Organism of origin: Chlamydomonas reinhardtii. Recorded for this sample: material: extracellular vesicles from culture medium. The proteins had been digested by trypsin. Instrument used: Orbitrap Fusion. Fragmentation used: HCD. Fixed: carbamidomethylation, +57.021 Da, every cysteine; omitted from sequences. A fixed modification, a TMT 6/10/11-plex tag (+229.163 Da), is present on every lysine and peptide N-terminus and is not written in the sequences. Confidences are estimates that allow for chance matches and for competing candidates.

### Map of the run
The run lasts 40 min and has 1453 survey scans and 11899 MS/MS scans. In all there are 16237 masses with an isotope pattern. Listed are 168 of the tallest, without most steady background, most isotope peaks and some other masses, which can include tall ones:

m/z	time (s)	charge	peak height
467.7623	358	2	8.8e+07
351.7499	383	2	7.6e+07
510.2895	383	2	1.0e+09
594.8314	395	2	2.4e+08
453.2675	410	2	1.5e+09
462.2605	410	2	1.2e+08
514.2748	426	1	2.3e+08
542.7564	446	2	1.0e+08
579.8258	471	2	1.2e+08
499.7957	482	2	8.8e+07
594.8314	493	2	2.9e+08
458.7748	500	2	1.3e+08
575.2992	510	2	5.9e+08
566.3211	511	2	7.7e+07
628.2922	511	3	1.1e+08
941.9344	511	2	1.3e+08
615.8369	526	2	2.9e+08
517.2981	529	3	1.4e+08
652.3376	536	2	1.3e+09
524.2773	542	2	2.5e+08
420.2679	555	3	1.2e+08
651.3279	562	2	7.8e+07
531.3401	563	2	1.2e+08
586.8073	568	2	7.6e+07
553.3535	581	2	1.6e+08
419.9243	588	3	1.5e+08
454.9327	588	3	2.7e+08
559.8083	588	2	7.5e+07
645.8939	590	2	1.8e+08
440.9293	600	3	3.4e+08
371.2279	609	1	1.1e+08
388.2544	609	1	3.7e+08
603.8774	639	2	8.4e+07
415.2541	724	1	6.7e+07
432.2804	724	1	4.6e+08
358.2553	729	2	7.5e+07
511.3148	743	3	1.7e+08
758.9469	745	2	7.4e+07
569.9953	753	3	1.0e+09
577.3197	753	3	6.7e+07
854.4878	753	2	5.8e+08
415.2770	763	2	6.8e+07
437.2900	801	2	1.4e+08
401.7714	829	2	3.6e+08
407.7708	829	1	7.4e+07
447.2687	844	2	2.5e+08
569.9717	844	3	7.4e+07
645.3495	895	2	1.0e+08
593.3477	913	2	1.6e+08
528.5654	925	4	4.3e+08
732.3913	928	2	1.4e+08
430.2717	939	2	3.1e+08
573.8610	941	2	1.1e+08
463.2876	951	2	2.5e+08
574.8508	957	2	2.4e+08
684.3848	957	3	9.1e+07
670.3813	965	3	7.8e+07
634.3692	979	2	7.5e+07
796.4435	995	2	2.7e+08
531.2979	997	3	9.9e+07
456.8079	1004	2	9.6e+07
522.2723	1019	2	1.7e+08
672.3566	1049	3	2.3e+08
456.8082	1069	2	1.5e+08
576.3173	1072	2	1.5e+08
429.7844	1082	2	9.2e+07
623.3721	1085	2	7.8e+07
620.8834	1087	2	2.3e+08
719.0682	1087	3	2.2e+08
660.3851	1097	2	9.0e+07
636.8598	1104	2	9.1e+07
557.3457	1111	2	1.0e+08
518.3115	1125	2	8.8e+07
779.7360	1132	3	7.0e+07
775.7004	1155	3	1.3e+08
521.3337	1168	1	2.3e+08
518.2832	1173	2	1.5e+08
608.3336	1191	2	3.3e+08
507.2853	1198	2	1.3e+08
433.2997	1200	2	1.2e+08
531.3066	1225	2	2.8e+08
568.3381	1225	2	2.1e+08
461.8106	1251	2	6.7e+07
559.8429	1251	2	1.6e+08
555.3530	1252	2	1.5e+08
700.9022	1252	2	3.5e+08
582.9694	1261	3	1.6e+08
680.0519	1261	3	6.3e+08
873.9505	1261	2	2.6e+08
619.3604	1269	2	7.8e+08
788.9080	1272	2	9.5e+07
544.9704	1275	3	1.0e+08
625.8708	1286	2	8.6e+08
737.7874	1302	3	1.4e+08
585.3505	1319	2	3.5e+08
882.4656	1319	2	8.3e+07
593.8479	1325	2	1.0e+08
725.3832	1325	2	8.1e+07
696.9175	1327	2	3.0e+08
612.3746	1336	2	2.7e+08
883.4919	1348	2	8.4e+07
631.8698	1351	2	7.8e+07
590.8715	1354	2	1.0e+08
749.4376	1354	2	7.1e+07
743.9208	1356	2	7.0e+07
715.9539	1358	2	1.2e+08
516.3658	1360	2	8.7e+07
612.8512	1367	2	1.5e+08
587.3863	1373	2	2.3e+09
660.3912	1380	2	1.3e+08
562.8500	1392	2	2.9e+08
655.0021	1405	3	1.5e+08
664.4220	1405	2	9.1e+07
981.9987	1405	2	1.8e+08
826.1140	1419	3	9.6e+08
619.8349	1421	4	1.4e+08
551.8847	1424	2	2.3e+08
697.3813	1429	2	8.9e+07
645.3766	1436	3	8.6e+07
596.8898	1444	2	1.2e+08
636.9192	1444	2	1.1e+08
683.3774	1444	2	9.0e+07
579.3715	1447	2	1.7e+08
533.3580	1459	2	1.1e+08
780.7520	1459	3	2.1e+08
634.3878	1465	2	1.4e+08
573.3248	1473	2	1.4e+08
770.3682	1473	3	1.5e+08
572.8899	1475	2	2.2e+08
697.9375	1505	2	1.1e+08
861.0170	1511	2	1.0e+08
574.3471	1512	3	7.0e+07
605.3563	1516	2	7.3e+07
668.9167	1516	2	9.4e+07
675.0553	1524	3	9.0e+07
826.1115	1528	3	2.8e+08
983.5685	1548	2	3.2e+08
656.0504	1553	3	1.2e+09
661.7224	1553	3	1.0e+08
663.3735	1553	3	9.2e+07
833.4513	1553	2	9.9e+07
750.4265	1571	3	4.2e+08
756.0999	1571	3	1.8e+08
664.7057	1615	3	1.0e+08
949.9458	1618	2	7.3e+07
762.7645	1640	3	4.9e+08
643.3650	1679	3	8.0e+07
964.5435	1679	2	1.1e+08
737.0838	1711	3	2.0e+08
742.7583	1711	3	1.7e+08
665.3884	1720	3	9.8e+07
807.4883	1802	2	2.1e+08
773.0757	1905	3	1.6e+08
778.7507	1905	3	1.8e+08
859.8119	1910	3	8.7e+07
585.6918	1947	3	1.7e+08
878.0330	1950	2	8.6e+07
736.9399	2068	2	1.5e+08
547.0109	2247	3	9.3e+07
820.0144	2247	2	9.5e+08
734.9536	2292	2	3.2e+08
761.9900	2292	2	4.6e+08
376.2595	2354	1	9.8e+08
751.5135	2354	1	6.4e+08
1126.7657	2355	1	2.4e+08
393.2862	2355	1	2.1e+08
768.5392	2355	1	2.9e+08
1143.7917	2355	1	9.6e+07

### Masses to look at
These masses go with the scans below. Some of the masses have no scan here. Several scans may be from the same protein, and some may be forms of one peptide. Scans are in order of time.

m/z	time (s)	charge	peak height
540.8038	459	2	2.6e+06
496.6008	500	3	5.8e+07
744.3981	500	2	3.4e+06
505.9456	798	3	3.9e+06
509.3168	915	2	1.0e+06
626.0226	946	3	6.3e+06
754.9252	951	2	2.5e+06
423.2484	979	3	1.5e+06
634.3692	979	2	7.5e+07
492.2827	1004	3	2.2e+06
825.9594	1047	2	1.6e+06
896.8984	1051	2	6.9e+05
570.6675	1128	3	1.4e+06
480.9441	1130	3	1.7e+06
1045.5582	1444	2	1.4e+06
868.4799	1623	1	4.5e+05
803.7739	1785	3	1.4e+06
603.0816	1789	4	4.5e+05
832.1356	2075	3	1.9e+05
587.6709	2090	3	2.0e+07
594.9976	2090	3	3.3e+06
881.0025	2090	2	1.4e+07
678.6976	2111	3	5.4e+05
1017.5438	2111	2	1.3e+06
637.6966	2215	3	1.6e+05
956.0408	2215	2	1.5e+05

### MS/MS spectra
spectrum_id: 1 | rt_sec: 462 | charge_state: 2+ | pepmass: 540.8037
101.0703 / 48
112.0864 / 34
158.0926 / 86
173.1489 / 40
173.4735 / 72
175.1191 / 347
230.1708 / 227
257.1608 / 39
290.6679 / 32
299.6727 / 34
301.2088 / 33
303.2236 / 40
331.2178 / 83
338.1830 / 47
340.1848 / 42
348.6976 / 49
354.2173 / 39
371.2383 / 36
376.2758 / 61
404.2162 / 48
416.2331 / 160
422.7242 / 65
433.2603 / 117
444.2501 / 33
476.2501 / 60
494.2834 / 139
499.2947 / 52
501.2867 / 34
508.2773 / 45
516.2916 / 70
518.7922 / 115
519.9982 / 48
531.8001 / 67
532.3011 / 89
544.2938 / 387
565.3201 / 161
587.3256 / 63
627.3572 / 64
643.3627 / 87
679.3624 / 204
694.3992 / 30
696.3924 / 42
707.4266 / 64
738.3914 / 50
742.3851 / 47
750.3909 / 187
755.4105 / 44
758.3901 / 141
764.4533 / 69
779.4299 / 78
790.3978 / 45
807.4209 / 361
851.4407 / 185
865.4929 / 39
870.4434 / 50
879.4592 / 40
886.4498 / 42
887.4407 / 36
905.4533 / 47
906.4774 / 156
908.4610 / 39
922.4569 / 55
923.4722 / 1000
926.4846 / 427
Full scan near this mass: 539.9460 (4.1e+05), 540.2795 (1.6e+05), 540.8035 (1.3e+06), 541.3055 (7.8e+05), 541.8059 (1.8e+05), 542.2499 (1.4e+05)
Best hit: TYANQVR
Probability correct: 0.99
Marked peaks: 101.0703 Imm-Q; 112.0864 Imm-R-NH3; 158.0926 y1-NH3; 175.1191 y1; 230.1708 cleaved tag; 257.1608 y2-NH3; 303.2236 a1; 331.2178 b1; 494.2834 b2; 516.2916 y4; 531.8001 prec-H2O++; 532.3011 prec-H2O++ isotope; 565.3201 b3; 587.3256 y5; 679.3624 b4; 750.3909 y6; 779.4299 a5; 790.3978 b5-NH3; 807.4209 b5

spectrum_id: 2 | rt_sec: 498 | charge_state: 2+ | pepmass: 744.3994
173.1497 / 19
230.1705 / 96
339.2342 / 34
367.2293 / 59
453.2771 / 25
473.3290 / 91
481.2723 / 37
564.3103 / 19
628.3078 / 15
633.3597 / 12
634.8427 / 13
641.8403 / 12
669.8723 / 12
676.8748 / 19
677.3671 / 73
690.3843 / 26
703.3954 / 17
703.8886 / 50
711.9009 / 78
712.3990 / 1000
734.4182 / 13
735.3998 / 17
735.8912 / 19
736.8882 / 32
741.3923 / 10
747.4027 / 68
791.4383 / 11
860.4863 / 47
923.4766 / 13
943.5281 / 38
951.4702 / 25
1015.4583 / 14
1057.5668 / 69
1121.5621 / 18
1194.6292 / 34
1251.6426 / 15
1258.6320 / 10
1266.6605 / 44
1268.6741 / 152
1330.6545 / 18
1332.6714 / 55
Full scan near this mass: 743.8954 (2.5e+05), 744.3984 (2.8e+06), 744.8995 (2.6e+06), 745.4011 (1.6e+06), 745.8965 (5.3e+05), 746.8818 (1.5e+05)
Best hit: HNM(+15.99)LGGCPK
Probability correct: 0.99
Marked peaks: 230.1705 cleaved tag; 339.2342 a1; 367.2293 b1; 453.2771 a2; 473.3290 y2; 481.2723 b2; 564.3103 b3-CH4SO; 628.3078 b3; 633.3597 y3; 690.3843 y4; 712.3990 prec-CH4SO++; 734.4182 b5-CH4SO; 735.8912 prec-NH3++; 741.3923 b4; 747.4027 y5; 791.4383 b6-CH4SO; 860.4863 y6; 943.5281 y7-CH4SO; 951.4702 b7-CH4SO; 1015.4583 b7; 1057.5668 y8-CH4SO; 1121.5621 y8

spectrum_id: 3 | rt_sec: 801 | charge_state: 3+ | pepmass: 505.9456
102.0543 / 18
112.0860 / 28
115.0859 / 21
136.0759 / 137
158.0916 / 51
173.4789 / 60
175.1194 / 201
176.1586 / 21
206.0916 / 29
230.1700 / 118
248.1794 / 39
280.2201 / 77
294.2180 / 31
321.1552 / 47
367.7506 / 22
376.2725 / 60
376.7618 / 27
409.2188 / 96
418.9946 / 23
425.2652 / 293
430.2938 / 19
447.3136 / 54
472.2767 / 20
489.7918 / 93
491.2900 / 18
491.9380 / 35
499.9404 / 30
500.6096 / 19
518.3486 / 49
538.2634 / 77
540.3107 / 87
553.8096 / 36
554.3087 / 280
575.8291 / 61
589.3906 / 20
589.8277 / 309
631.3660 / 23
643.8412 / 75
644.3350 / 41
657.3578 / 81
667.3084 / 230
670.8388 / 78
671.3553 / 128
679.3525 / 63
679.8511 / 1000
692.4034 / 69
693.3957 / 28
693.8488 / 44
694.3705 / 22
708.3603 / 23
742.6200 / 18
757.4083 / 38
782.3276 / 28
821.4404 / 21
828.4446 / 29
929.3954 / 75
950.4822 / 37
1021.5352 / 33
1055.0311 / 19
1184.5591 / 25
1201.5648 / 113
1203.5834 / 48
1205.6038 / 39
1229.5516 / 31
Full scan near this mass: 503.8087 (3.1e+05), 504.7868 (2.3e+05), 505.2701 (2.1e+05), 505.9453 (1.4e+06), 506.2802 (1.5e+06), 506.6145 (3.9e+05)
Best hit: KFDEEAYR
Probability correct: 0.99
Marked peaks: 102.0543 Imm-E; 112.0860 Imm-R-NH3; 136.0759 Imm-Y; 158.0916 y1-NH3; 175.1194 y1; 230.1700 cleaved tag; 294.2180 b1++; 321.1552 y2-NH3; 367.7506 b2++; 409.2188 y3; 425.2652 b3++; 489.7918 b4++; 499.9404 prec-H2O+++; 538.2634 y4; 554.3087 b5++; 589.8277 b6++; 667.3084 y5; 671.3553 b7++; 782.3276 y6; 929.3954 y7

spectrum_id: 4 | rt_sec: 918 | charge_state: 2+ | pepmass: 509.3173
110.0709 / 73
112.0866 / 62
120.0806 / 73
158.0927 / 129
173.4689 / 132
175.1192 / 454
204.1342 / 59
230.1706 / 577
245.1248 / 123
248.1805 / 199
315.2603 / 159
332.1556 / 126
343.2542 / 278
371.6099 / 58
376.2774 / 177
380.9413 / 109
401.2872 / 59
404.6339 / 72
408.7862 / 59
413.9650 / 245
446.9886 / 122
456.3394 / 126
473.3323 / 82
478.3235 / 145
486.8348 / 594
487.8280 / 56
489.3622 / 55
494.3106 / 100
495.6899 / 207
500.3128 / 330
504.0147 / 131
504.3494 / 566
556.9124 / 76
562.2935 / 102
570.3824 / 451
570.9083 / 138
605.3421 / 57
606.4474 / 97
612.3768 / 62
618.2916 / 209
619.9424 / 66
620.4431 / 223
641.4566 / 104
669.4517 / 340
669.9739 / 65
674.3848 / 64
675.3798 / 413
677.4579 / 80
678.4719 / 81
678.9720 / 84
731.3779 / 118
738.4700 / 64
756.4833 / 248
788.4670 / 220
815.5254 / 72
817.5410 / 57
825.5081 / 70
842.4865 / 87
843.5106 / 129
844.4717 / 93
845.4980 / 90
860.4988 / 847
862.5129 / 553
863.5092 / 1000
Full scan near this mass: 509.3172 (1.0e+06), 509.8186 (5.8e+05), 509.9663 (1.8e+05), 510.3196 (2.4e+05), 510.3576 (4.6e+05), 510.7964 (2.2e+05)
Best hit: IINVSSR
Probability correct: 0.99
Marked peaks: 112.0866 Imm-R-NH3; 158.0927 y1-NH3; 175.1192 y1; 230.1706 cleaved tag; 245.1248 y2-NH3; 315.2603 a1; 332.1556 y3-NH3; 343.2542 b1; 456.3394 b2; 500.3128 prec-H2O++; 562.2935 y5; 570.3824 b3; 641.4566 a4; 669.4517 b4; 675.3798 y6; 738.4700 b5-H2O; 756.4833 b5; 815.5254 a6; 825.5081 b6-H2O; 843.5106 b6

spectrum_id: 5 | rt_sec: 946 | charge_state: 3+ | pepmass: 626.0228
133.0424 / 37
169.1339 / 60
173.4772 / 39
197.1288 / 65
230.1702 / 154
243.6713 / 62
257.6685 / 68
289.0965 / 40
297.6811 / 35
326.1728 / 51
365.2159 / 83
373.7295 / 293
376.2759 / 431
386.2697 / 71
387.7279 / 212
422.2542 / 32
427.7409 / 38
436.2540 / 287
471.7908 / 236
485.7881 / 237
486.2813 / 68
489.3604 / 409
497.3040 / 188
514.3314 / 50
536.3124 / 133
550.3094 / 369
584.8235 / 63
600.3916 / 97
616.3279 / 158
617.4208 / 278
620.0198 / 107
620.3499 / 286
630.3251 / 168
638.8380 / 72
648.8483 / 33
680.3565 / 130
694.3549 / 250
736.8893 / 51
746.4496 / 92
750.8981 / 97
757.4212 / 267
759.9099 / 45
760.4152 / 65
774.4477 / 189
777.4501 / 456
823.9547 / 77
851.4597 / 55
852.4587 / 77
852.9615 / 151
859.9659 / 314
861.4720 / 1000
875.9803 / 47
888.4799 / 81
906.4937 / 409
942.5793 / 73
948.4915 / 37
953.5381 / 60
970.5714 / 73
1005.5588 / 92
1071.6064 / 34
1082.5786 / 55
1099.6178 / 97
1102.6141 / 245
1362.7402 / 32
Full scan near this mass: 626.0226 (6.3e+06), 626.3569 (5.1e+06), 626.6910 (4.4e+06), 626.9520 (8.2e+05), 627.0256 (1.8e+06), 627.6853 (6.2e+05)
Best hit: RQPYPVECQLK
Probability correct: 0.99
Marked peaks: 133.0424 Imm-C(cam); 169.1339 internal PV-CO; 197.1288 internal PV; 230.1702 cleaved tag; 257.6685 b2++; 289.0965 internal CQ; 297.6811 b3-NH3++; 326.1728 internal PVE; 376.2759 y1; 386.2697 b1; 387.7279 b4++; 427.7409 b5-NH3++; 436.2540 b5++; 485.7881 b6++; 489.3604 y2; 497.3040 b2-NH3; 514.3314 b2; 550.3094 b7++; 600.3916 y3-NH3; 617.4208 y3; 620.0198 prec-H2O+++; 620.3499 prec-NH3+++; 630.3251 b8++; 694.3549 b9++; 736.8893 y10-H2O++; 746.4496 a4; 750.8981 b10++; 757.4212 b4-NH3; 774.4477 b4; 777.4501 y4; 888.4799 y5-H2O; 906.4937 y5; 942.5793 a6; 953.5381 b6-NH3; 970.5714 b6; 1005.5588 y6; 1082.5786 b7-NH3; 1099.6178 b7; 1102.6141 y7; 1362.7402 y9

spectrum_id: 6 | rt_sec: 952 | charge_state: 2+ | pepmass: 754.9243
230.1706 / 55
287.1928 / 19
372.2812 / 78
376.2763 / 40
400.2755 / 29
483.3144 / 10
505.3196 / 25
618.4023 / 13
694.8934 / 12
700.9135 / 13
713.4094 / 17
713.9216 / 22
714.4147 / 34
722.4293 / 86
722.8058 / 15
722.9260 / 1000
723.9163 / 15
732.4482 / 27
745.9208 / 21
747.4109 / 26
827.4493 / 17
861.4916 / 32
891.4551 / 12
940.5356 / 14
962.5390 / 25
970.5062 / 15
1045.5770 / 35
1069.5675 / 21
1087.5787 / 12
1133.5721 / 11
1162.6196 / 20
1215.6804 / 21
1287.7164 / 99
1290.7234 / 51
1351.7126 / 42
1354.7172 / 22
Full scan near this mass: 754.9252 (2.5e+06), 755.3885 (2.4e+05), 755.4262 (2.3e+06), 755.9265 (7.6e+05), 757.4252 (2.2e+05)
Best hit: GIM(+15.99)TENIEK
Probability correct: 0.99
Marked peaks: 230.1706 cleaved tag; 287.1928 b1; 372.2812 a2; 376.2763 y1; 400.2755 b2; 483.3144 b3-CH4SO; 505.3196 y2; 618.4023 y3; 713.4094 b5-CH4SO; 722.9260 prec-CH4SO++; 732.4482 y4; 745.9208 prec-H2O++; 827.4493 b6-CH4SO; 861.4916 y5; 891.4551 b6; 940.5356 b7-CH4SO; 962.5390 y6; 1045.5770 y7-CH4SO; 1133.5721 b8

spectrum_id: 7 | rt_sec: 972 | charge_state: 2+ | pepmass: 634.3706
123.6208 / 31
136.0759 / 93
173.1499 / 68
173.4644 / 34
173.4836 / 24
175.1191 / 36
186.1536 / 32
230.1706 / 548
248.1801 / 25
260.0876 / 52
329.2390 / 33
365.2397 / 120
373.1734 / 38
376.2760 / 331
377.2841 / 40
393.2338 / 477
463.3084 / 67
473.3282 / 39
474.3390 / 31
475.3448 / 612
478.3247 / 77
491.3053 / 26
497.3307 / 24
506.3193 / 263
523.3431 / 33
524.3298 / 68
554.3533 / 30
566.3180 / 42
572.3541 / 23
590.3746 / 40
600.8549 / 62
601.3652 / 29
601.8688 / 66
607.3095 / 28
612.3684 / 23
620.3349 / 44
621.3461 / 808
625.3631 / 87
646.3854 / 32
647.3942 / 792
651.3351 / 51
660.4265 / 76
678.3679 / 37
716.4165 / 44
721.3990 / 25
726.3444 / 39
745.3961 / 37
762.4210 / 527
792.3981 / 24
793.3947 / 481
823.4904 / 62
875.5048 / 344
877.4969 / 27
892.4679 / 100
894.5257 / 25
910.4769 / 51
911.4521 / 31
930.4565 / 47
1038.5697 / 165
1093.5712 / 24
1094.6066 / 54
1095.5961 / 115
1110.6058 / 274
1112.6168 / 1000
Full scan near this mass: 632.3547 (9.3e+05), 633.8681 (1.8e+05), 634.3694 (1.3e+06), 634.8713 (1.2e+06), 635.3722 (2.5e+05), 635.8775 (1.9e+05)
Best hit: YIDGDVK
Probability correct: 0.99
Marked peaks: 136.0759 Imm-Y; 230.1706 cleaved tag; 365.2397 a1; 376.2760 y1; 393.2338 b1; 475.3448 y2; 478.3247 a2; 506.3193 b2; 590.3746 y3; 621.3461 b3; 625.3631 prec-H2O++; 647.3942 y4; 678.3679 b4; 745.3961 y5-NH3; 762.4210 y5; 793.3947 b5; 875.5048 y6; 892.4679 b6

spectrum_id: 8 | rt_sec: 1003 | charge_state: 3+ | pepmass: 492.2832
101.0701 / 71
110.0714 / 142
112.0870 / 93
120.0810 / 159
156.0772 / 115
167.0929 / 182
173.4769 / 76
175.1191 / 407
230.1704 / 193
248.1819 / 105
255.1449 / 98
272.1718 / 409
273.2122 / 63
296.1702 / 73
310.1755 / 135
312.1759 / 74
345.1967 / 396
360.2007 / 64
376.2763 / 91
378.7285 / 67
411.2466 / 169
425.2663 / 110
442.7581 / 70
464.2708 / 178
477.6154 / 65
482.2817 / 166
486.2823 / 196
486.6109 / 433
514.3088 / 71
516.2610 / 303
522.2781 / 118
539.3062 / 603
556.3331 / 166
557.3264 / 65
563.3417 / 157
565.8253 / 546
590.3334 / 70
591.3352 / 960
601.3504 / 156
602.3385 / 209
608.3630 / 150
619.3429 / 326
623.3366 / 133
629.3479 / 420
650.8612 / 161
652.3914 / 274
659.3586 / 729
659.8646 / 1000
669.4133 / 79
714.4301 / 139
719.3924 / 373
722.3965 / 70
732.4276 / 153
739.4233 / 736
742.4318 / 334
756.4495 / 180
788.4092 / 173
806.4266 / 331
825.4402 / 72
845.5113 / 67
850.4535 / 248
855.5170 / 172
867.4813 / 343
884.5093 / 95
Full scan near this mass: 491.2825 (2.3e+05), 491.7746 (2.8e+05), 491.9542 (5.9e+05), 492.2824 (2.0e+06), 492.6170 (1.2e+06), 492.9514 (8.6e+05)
Best hit: DFVQSLQRPR
Probability correct: 0.99
Marked peaks: 101.0701 Imm-Q; 112.0870 Imm-R-NH3; 120.0810 Imm-F; 175.1191 y1; 230.1704 cleaved tag; 255.1449 y2-NH3; 272.1718 y2; 345.1967 b1; 378.7285 y6++; 411.2466 y3-NH3; 442.7581 y7++; 464.2708 a2; 486.2823 prec-H2O+++; 486.6109 prec-NH3+++; 539.3062 y4-NH3; 556.3331 y4; 563.3417 a3; 565.8253 y9++; 591.3352 b3; 602.3385 b8++; 650.8612 b9++; 652.3914 y5-NH3; 669.4133 y5; 719.3924 b4; 739.4233 y6-NH3; 756.4495 y6; 788.4092 b5-H2O; 806.4266 b5; 867.4813 y7-NH3; 884.5093 y7

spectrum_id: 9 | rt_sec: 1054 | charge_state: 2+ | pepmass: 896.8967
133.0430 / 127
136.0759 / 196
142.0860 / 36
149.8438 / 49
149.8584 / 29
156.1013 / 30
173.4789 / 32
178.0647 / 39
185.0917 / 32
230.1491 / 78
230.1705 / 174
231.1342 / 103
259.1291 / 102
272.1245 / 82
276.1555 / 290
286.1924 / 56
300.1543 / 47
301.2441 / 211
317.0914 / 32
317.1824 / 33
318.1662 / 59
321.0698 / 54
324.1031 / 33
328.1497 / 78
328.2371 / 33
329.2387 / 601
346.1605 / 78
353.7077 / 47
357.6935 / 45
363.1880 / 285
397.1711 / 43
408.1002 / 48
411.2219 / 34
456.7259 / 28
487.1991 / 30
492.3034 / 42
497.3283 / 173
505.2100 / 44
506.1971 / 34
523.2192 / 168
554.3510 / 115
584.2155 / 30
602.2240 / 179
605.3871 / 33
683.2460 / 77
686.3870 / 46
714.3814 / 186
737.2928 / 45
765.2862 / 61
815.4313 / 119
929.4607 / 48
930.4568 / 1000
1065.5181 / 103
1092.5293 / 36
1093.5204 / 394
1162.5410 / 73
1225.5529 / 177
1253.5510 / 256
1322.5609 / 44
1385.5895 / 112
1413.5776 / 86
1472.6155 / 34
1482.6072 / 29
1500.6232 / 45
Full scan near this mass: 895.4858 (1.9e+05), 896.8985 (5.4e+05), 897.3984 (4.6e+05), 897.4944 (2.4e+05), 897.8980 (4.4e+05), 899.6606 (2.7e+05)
Best hit: unknown

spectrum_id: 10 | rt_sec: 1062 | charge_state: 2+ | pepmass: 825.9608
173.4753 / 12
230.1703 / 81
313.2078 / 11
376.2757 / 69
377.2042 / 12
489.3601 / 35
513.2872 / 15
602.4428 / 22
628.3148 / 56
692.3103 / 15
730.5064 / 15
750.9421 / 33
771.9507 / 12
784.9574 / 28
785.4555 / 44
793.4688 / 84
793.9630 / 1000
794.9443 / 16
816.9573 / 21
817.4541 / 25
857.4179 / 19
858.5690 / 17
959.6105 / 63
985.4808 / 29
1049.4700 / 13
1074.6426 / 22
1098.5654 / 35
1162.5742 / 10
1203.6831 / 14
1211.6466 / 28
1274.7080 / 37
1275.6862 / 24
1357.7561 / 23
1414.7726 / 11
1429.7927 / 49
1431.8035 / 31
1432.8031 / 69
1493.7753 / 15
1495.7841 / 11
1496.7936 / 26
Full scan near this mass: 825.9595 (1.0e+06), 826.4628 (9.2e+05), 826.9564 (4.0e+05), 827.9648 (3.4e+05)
Best hit: M(+15.99)AEDTQQLLK
Probability correct: 0.99
Marked peaks: 230.1703 cleaved tag; 376.2757 y1; 377.2042 b1; 489.3601 y2; 513.2872 b3-CH4SO; 602.4428 y3; 628.3148 b4-CH4SO; 692.3103 b4; 730.5064 y4; 793.9630 prec-CH4SO++; 816.9573 prec-H2O++; 817.4541 prec-NH3++; 857.4179 b6-CH4SO; 858.5690 y5; 959.6105 y6; 985.4808 b7-CH4SO; 1049.4700 b7; 1074.6426 y7; 1098.5654 b8-CH4SO; 1162.5742 b8; 1203.6831 y8; 1211.6466 b9-CH4SO; 1274.7080 y9

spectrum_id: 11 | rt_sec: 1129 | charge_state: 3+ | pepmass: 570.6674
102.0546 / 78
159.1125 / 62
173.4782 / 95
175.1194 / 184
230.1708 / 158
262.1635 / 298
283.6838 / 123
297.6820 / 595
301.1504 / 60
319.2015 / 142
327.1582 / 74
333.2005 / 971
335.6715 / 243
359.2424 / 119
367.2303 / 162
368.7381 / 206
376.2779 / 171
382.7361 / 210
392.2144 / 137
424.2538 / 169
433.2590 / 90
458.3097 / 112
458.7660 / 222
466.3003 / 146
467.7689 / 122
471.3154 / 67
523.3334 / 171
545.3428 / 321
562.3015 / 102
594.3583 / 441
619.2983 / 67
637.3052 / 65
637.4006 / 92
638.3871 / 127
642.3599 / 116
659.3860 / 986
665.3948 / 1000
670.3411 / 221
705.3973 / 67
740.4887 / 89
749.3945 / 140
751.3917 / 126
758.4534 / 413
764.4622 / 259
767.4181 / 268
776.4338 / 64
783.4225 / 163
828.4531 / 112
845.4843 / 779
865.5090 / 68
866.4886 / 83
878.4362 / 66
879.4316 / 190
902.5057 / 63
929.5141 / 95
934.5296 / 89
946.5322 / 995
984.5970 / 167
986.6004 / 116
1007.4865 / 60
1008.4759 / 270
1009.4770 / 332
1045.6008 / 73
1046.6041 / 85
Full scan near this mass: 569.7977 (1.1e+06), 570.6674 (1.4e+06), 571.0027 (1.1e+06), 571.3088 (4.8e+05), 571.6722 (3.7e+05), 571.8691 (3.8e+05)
Best hit: HVGAAVTSVNSVLAR
Probability correct: 0.99
Marked peaks: 175.1194 y1; 230.1708 cleaved tag; 262.1635 b3++; 297.6820 b4++; 301.1504 internal SVN; 333.2005 b5++; 359.2424 y3; 367.2303 b1; 382.7361 b6++; 424.2538 b7-H2O++; 433.2590 b7++; 458.3097 y4; 466.3003 b2; 467.7689 b8-H2O++; 545.3428 y5; 594.3583 b4; 637.4006 a5; 642.3599 y6-NH3; 659.3860 y6; 665.3948 b5; 758.4534 y7; 764.4622 b6; 828.4531 y8-NH3; 845.4843 y8; 865.5090 b7; 929.5141 y9-NH3; 934.5296 b8-H2O; 946.5322 y9; 1045.6008 y10; 1046.6041 y10 isotope

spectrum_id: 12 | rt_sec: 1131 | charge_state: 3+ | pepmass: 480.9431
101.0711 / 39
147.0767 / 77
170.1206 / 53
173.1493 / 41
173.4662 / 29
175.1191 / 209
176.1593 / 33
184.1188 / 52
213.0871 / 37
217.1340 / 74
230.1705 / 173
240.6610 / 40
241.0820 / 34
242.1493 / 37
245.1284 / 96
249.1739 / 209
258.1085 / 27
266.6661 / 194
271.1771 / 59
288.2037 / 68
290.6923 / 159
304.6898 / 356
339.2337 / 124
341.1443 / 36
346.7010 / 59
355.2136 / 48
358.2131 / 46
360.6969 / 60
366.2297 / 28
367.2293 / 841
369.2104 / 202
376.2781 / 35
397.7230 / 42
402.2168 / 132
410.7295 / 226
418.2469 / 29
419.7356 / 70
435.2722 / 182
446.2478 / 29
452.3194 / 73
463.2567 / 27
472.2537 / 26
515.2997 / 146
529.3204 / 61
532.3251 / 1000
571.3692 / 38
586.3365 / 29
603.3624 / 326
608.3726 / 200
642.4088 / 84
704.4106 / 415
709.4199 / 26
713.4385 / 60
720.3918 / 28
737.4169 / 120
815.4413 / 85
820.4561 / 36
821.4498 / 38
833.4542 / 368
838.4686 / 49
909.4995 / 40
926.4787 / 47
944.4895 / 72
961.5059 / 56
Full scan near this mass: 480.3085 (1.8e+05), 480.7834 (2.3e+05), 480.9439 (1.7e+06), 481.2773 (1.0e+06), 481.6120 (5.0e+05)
Best hit: HLQETAPFLR
Probability correct: 0.99
Marked peaks: 101.0711 Imm-Q; 175.1191 y1; 184.1188 b1++; 217.1340 internal PF-CO; 230.1705 cleaved tag; 240.6610 b2++; 242.1493 internal LQ; 245.1284 internal PF; 258.1085 internal QE; 266.6661 y4++; 271.1771 y2-NH3; 288.2037 y2; 304.6898 b3++; 339.2337 a1; 358.2131 internal PFL; 360.6969 b4-NH3++; 367.2293 b1; 369.2104 b4++; 410.7295 b5-H2O++; 418.2469 y3-NH3; 419.7356 b5++; 435.2722 y3; 446.2478 b6-H2O++; 452.3194 a2; 472.2537 y8-H2O++; 515.2997 y4-NH3; 532.3251 y4; 586.3365 y5-NH3; 603.3624 y5; 608.3726 b3; 704.4106 y6; 709.4199 a4; 720.3918 b4-NH3; 737.4169 b4; 815.4413 y7-H2O; 820.4561 b5-H2O; 833.4542 y7; 838.4686 b5; 909.4995 b6; 944.4895 y8-NH3; 961.5059 y8

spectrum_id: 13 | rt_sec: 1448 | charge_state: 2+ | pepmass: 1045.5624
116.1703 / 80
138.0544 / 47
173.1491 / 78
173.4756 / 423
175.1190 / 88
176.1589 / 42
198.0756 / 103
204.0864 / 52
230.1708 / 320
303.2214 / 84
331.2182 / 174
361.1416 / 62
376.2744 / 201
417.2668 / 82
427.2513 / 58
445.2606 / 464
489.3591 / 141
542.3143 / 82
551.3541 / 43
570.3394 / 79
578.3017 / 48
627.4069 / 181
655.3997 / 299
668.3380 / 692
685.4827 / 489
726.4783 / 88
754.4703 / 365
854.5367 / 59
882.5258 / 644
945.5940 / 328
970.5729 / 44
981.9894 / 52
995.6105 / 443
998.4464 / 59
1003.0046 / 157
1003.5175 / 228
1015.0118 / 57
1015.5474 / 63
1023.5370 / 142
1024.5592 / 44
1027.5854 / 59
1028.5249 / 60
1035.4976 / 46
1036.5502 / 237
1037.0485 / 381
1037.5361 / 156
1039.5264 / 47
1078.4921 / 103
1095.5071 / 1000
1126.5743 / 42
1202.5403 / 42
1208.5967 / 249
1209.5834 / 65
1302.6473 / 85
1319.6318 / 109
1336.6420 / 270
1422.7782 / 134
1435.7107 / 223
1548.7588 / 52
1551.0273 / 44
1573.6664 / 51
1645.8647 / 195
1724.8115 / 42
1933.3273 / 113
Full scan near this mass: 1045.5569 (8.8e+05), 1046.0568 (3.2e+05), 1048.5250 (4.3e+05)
Best hit: TNPIVQIPSQDGTSFTR
Probability correct: 0.99
Marked peaks: 175.1190 y1; 230.1708 cleaved tag; 303.2214 a1; 331.2182 b1; 417.2668 a2; 427.2513 b2-H2O; 445.2606 b2; 542.3143 b3; 551.3541 internal PIVQI; 627.4069 a4; 655.3997 b4; 668.3380 y6; 754.4703 b5; 854.5367 a6; 882.5258 b6; 995.6105 b7; 998.4464 y9; 1036.5502 prec-H2O++; 1037.0485 prec-NH3++; 1078.4921 y10-NH3; 1095.5071 y10; 1208.5967 y11; 1319.6318 y12-NH3; 1336.6420 y12; 1422.7782 b11; 1435.7107 y13; 1645.8647 y15

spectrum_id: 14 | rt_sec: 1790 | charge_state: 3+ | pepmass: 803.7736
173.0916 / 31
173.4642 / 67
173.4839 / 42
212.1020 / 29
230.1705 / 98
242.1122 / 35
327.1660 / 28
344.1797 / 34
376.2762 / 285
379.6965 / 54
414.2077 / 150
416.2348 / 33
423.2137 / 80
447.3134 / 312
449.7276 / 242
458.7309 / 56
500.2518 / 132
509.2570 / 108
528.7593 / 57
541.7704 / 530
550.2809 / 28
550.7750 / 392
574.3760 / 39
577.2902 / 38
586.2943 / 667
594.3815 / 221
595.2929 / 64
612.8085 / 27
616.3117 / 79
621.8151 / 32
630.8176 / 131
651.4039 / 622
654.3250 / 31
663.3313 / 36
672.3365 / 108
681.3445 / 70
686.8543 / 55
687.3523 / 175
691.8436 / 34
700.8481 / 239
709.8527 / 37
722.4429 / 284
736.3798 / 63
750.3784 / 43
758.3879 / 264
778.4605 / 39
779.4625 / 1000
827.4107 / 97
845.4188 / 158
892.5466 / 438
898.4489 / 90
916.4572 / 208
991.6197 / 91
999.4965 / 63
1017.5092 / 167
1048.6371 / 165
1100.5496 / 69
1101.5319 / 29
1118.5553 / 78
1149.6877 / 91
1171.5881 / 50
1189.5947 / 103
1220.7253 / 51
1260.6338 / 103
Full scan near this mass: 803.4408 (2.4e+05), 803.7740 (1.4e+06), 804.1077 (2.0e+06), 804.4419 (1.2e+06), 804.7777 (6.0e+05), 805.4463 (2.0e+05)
Best hit: ADEAAASATTAATGVLGAGFAK
Probability correct: 0.99
Marked peaks: 173.0916 internal AT; 230.1705 cleaved tag; 376.2762 y1; 416.2348 b2; 447.3134 y2; 594.3815 y3; 616.3117 b4; 651.4039 y4; 687.3523 b5; 722.4429 y5; 758.3879 b6; 779.4625 y6; 827.4107 b7-H2O; 845.4188 b7; 892.5466 y7; 898.4489 b8-H2O; 916.4572 b8; 991.6197 y8; 999.4965 b9-H2O; 1017.5092 b9; 1048.6371 y9; 1100.5496 b10-H2O; 1118.5553 b10; 1149.6877 y10; 1171.5881 b11-H2O; 1189.5947 b11; 1220.7253 y11; 1260.6338 b12

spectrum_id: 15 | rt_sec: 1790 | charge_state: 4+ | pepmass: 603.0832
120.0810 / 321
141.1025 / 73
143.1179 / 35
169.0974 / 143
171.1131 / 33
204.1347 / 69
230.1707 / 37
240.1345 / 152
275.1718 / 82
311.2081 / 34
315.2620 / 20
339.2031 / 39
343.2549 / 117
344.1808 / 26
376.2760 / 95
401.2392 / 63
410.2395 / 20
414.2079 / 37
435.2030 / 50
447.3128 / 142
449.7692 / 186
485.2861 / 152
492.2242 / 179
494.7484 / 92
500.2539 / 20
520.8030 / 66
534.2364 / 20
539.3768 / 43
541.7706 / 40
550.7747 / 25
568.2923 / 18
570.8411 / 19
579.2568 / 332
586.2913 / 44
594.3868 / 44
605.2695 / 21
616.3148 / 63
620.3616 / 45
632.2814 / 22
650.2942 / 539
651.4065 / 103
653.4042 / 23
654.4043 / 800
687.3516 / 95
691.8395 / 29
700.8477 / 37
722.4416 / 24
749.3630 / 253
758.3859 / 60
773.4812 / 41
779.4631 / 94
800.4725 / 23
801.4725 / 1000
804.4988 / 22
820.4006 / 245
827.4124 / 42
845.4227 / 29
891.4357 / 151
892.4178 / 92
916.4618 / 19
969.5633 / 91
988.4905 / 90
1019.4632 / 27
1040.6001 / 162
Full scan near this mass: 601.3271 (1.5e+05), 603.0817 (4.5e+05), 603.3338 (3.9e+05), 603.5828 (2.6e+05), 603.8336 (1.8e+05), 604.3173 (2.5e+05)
The same neutral mass as scan 14, at another charge and at about the same time. The peaks in common include scan 14's b7, b8, y1, y2, y3, y4, y5 and y6.
Best hit: ADEAAASATTAATGVLGAGFAK
Probability correct: 0.99
Marked peaks: 120.0810 Imm-F; 230.1707 cleaved tag; 376.2760 y1; 447.3128 y2; 594.3868 y3; 616.3148 b4; 651.4065 y4; 687.3516 b5; 722.4416 y5; 758.3859 b6; 779.4631 y6; 827.4124 b7-H2O; 845.4227 b7; 916.4618 b8

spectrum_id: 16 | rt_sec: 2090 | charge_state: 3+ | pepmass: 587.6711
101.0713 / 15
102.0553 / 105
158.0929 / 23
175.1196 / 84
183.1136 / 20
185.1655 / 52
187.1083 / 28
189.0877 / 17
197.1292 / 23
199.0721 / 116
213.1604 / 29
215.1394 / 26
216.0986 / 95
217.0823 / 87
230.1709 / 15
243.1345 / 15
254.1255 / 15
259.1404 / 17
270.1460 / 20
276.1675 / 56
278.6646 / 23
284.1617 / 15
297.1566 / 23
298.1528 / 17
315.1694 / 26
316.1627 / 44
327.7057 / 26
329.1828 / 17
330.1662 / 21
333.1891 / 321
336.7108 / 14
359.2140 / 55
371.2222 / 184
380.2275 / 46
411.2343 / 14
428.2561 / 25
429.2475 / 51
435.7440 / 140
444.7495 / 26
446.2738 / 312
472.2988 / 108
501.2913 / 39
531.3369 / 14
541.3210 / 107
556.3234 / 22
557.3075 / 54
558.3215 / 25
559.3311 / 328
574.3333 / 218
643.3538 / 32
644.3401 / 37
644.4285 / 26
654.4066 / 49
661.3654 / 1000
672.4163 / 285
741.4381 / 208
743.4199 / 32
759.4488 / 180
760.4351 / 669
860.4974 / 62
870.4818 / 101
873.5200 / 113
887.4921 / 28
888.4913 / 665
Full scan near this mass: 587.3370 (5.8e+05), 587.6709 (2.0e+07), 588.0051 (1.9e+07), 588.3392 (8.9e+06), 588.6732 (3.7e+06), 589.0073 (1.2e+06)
Best hit: ELSLSEIVSQIGTR
Probability correct: 0.99
Marked peaks: 101.0713 Imm-Q; 102.0553 Imm-E; 158.0929 y1-NH3; 175.1196 y1; 185.1655 internal IV-CO; 187.1083 internal VS; 189.0877 internal SE-CO; 199.0721 internal SE-H2O; 213.1604 internal IV; 215.1394 internal EI-CO; 216.0986 internal SQ; 217.0823 internal SE; 230.1709 cleaved tag; 243.1345 internal EI; 259.1404 y2-NH3; 276.1675 y2; 278.6646 y5-H2O++; 297.1566 internal VSQ-H2O; 315.1694 internal VSQ; 316.1627 y3-NH3; 329.1828 internal SQI; 330.1662 internal LSE; 333.1891 y3; 359.2140 b1; 429.2475 y4-NH3; 446.2738 y4; 472.2988 b2; 531.3369 a3; 541.3210 b3-H2O; 556.3234 y5-H2O; 557.3075 y5-NH3; 559.3311 b3; 574.3333 y5; 643.3538 y6-H2O; 644.3401 y6-NH3; 654.4066 b4-H2O; 661.3654 y6; 672.4163 b4; 741.4381 b5-H2O; 759.4488 b5; 760.4351 y7; 860.4974 a6; 870.4818 b6-H2O; 873.5200 y8; 888.4913 b6

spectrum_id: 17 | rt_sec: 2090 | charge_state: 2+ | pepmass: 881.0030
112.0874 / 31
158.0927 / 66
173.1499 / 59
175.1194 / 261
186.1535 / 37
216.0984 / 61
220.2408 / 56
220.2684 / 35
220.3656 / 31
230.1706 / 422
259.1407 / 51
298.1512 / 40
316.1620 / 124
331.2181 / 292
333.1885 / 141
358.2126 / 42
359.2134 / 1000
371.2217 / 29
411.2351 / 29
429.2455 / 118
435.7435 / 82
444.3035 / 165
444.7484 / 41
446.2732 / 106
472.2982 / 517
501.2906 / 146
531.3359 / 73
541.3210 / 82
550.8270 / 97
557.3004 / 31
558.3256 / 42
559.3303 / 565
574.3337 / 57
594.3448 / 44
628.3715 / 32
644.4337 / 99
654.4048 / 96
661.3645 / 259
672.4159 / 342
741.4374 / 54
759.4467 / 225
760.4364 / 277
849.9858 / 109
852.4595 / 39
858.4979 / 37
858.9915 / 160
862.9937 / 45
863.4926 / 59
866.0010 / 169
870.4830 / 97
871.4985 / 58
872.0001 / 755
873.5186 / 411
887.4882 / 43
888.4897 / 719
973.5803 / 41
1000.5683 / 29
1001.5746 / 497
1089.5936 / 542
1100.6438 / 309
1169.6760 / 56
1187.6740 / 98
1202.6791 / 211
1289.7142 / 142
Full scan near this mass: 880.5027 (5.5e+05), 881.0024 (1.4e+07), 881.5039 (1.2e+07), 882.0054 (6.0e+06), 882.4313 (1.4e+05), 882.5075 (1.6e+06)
Same neutral mass as scan 16, in a different charge state and at about the same time. Shared peaks include scan 16's b6, y1, y3, y4, y5, y6, y7 and y8.
Best hit: ELSLSEIVSQIGTR
Probability correct: 0.99
Marked peaks: 112.0874 Imm-R-NH3; 158.0927 y1-NH3; 175.1194 y1; 216.0984 internal SQ; 230.1706 cleaved tag; 259.1407 y2-NH3; 316.1620 y3-NH3; 331.2181 a1; 333.1885 y3; 359.2134 b1; 429.2455 y4-NH3; 444.3035 a2; 446.2732 y4; 472.2982 b2; 531.3359 a3; 541.3210 b3-H2O; 557.3004 y5-NH3; 559.3303 b3; 574.3337 y5; 654.4048 b4-H2O; 661.3645 y6; 672.4159 b4; 741.4374 b5-H2O; 759.4467 b5; 760.4364 y7; 870.4830 b6-H2O; 872.0001 prec-H2O++; 873.5186 y8; 888.4897 b6; 973.5803 a7; 1001.5746 b7; 1089.5936 y10; 1100.6438 b8; 1187.6740 b9; 1202.6791 y11; 1289.7142 y12

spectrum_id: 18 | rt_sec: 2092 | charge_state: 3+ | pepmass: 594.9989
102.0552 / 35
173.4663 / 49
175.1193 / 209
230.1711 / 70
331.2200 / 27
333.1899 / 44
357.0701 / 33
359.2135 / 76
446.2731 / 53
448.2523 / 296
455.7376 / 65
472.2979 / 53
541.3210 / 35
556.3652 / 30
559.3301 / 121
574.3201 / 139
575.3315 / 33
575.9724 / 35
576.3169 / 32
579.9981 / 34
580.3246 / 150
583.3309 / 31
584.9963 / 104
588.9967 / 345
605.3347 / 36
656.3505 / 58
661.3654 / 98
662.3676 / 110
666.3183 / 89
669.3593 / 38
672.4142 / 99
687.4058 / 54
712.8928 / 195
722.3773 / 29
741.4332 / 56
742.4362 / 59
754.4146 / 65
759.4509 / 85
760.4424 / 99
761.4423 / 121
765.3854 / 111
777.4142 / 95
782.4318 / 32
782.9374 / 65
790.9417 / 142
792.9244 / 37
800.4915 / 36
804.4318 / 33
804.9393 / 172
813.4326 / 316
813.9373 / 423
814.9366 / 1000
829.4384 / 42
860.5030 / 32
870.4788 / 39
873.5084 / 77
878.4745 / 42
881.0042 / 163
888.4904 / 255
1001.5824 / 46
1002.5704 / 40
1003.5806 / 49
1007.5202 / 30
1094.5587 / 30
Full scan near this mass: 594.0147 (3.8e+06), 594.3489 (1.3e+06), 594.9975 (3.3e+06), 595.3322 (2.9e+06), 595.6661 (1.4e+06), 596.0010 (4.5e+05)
Relative to scan 16, this peptide measures about 21.98 Da heavier. Shared peaks include that scan's b4, b5, y1, y3, y4, y6, y7 and y8.
Best hit: ELSLSEIVSQIGTR with a sodium ion in place of a proton (+21.982 Da) (unlocalised)
Probability correct: 0.90
Marked peaks: 102.0552 Imm-E; 175.1193 y1; 230.1711 cleaved tag; 331.2200 a1; 333.1899 y3; 359.2135 b1; 446.2731 y4; 472.2979 b2; 541.3210 b3-H2O; 559.3301 b3; 588.9967 prec-H2O+++; 656.3505 y12++; 661.3654 y6; 672.4142 b4; 712.8928 y13++; 741.4332 b5-H2O; 759.4509 b5; 760.4424 y7; 873.5084 y8; 1007.5202 y9-NH3; 1094.5587 y10-NH3

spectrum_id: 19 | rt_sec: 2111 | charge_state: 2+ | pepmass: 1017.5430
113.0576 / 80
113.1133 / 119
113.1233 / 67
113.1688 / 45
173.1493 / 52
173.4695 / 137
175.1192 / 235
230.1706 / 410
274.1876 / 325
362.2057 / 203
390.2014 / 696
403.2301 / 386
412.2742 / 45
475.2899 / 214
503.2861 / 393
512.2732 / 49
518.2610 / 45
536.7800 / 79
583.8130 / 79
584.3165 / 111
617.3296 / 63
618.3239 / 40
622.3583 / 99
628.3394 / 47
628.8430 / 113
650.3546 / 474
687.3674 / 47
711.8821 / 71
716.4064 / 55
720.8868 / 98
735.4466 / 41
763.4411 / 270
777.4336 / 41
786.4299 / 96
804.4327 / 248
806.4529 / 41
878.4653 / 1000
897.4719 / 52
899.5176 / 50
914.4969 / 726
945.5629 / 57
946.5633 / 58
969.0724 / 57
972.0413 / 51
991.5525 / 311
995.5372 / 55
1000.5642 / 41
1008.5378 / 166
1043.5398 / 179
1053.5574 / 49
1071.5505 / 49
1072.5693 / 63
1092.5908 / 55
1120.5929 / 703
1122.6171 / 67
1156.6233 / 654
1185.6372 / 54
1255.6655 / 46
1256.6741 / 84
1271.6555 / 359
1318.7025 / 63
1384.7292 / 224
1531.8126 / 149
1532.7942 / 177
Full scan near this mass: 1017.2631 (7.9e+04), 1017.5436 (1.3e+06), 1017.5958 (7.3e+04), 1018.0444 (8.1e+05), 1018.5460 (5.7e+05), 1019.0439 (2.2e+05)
Best hit: CIFLDLEPTVVDEVR
Probability correct: 0.99
Marked peaks: 175.1192 y1; 230.1706 cleaved tag; 274.1876 y2; 362.2057 a1; 390.2014 b1; 403.2301 y3; 475.2899 a2; 503.2861 b2; 512.2732 internal PTVVD; 518.2610 y4; 617.3296 y5; 622.3583 a3; 650.3546 b3; 735.4466 a4; 763.4411 b4; 878.4653 b5; 897.4719 y8-NH3; 914.4969 y8; 991.5525 b6; 1008.5378 prec-H2O++; 1043.5398 y9; 1120.5929 b7; 1156.6233 y10; 1271.6555 y11; 1318.7025 b9; 1384.7292 y12; 1531.8126 y13

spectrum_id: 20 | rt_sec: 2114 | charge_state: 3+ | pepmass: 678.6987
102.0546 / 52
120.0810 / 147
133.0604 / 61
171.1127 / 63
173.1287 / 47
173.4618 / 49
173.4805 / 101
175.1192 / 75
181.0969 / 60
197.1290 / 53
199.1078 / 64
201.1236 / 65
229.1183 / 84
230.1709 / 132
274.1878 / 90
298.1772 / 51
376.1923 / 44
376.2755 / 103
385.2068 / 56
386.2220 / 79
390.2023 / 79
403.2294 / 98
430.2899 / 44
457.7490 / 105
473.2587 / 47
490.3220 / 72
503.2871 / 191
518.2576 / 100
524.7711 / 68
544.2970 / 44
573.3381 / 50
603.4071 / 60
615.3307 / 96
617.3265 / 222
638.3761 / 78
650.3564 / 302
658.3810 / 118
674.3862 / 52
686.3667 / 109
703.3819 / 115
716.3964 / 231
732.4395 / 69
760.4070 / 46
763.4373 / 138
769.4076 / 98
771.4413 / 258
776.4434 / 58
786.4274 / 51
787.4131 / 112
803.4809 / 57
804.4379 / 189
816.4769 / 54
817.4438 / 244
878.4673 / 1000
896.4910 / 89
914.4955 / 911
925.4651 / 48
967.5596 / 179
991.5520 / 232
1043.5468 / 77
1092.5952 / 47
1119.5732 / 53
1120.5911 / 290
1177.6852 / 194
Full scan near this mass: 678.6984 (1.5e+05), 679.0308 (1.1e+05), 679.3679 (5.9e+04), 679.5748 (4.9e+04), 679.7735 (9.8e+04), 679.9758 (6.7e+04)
Same neutral mass as scan 19, in a different charge state and at about the same time. Shared peaks include that scan's b7, y1, y2, y3, y4, y5, y8 and y9.
Best hit: CIFLDLEPTVVDEVR
Probability correct: 0.99
Marked peaks: 102.0546 Imm-E; 120.0810 Imm-F; 171.1127 internal PT-CO; 173.1287 internal TV-CO; 175.1192 y1; 181.0969 internal PT-H2O; 199.1078 internal PT; 201.1236 internal TV; 229.1183 internal LD; 230.1709 cleaved tag; 274.1878 y2; 298.1772 internal PTV; 390.2023 b1; 403.2294 y3; 457.7490 y8++; 503.2871 b2; 518.2576 y4; 617.3265 y5; 650.3564 b3; 716.3964 y6; 763.4373 b4; 817.4438 y7; 878.4673 b5; 896.4910 y8-H2O; 914.4955 y8; 991.5520 b6; 1043.5468 y9; 1092.5952 a7; 1120.5911 b7

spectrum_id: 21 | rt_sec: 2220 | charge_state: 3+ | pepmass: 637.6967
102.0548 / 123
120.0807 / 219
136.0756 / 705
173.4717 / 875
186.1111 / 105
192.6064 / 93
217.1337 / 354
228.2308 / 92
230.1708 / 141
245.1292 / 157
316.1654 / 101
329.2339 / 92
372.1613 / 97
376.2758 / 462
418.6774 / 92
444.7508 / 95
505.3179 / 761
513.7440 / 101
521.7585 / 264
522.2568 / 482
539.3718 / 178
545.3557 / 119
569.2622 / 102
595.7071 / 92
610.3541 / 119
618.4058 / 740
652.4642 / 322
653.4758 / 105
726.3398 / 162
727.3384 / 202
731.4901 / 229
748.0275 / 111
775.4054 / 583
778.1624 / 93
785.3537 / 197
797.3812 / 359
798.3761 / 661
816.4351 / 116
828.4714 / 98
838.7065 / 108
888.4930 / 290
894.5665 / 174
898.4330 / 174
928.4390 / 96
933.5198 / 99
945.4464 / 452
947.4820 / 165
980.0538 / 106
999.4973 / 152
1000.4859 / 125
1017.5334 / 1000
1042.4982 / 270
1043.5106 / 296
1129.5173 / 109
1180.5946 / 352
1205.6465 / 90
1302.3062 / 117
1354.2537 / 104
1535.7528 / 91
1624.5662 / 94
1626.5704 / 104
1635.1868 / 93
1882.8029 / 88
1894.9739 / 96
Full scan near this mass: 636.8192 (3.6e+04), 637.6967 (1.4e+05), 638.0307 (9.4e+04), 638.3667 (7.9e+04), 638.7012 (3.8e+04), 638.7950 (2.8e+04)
Best hit: TITDDLEYLIEK
Probability correct: 0.99
Marked peaks: 102.0548 Imm-E; 136.0756 Imm-Y; 230.1708 cleaved tag; 376.2758 y1; 505.3179 y2; 545.3557 b3; 618.4058 y3; 731.4901 y4; 775.4054 b5; 888.4930 b6; 894.5665 y5; 1017.5334 b7; 1180.5946 b8

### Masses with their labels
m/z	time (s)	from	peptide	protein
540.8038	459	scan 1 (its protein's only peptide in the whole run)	TYANQVR	V-type proton ATPase subunit a (A0A2K3DU84) (rests on one peptide)
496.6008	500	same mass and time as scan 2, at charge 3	HNM(+15.99)LGGCPK	Glutathione S-transferase class-mu 26 kDa isozyme (P08515)
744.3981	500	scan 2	HNM(+15.99)LGGCPK	Glutathione S-transferase class-mu 26 kDa isozyme (P08515)
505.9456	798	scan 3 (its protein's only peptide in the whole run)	KFDEEAYR	Uncharacterized protein (A0A2K3DAX2) (rests on one peptide)
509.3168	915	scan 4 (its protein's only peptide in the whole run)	IINVSSR	Uncharacterized protein (A0A2K3CQZ5) (rests on one peptide)
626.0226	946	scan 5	RQPYPVECQLK	MSD3
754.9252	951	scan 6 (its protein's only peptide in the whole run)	GIM(+15.99)TENIEK	Uncharacterized protein (A8IT48) (rests on one peptide)
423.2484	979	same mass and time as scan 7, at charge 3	YIDGDVK	Glutathione S-transferase class-mu 26 kDa isozyme (P08515)
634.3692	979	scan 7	YIDGDVK	Glutathione S-transferase class-mu 26 kDa isozyme (P08515)
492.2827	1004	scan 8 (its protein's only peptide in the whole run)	DFVQSLQRPR	6-phosphogluconate dehydrogenase, decarboxylating (A8J5F7) (rests on one peptide)
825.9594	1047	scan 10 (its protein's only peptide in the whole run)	M(+15.99)AEDTQQLLK	ATP phosphoribosyltransferase (A0A2K3DFM2) (rests on one peptide)
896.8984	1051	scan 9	unknown	-
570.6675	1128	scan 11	HVGAAVTSVNSVLAR	MSD3
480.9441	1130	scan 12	HLQETAPFLR	Uncharacterized protein (A0A2K3DMS7)
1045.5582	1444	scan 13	TNPIVQIPSQDGTSFTR	Uncharacterized protein (A0A2K3DMS7)
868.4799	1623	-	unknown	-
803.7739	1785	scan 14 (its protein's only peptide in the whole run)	ADEAAASATTAATGVLGAGFAK	Uncharacterized protein (A0A2K3DVC5) (rests on one peptide)
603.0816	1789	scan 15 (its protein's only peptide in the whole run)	ADEAAASATTAATGVLGAGFAK	Uncharacterized protein (A0A2K3DVC5) (rests on one peptide)
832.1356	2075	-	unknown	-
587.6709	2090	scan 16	ELSLSEIVSQIGTR	MSD3
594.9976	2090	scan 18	ELSLSEIVSQIGTR and a sodium ion in place of a proton (+21.982 Da), position not fixed by the fragments	MSD3
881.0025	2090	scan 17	ELSLSEIVSQIGTR	MSD3
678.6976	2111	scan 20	CIFLDLEPTVVDEVR	TUBA1 (or a close relative)
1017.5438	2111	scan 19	CIFLDLEPTVVDEVR	TUBA1 (or a close relative)
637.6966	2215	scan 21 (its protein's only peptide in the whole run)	TITDDLEYLIEK	LciB (rests on one peptide)
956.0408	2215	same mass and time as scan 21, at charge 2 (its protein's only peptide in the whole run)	TITDDLEYLIEK	LciB (rests on one peptide)

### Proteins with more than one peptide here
- Scans 2 and 7: 2 peptides of Glutathione S-transferase class-mu 26 kDa isozyme (P08515, Schistosoma japonicum). These scans cover residues 58-64 and 79-87 of its 218 residues.
- Scans 5, 11, 16, 17 and 18: 3 peptides of superoxide dismutase (MSD3, A8J3M8). These scans cover residues 30-40, 73-87 and 93-106 of its 287 residues.
- Scans 12 and 13: 2 peptides of Uncharacterized protein (CHLRE_06g261800v5, A0A2K3DMS7). These scans cover residues 294-310 and 336-345 of its 374 residues.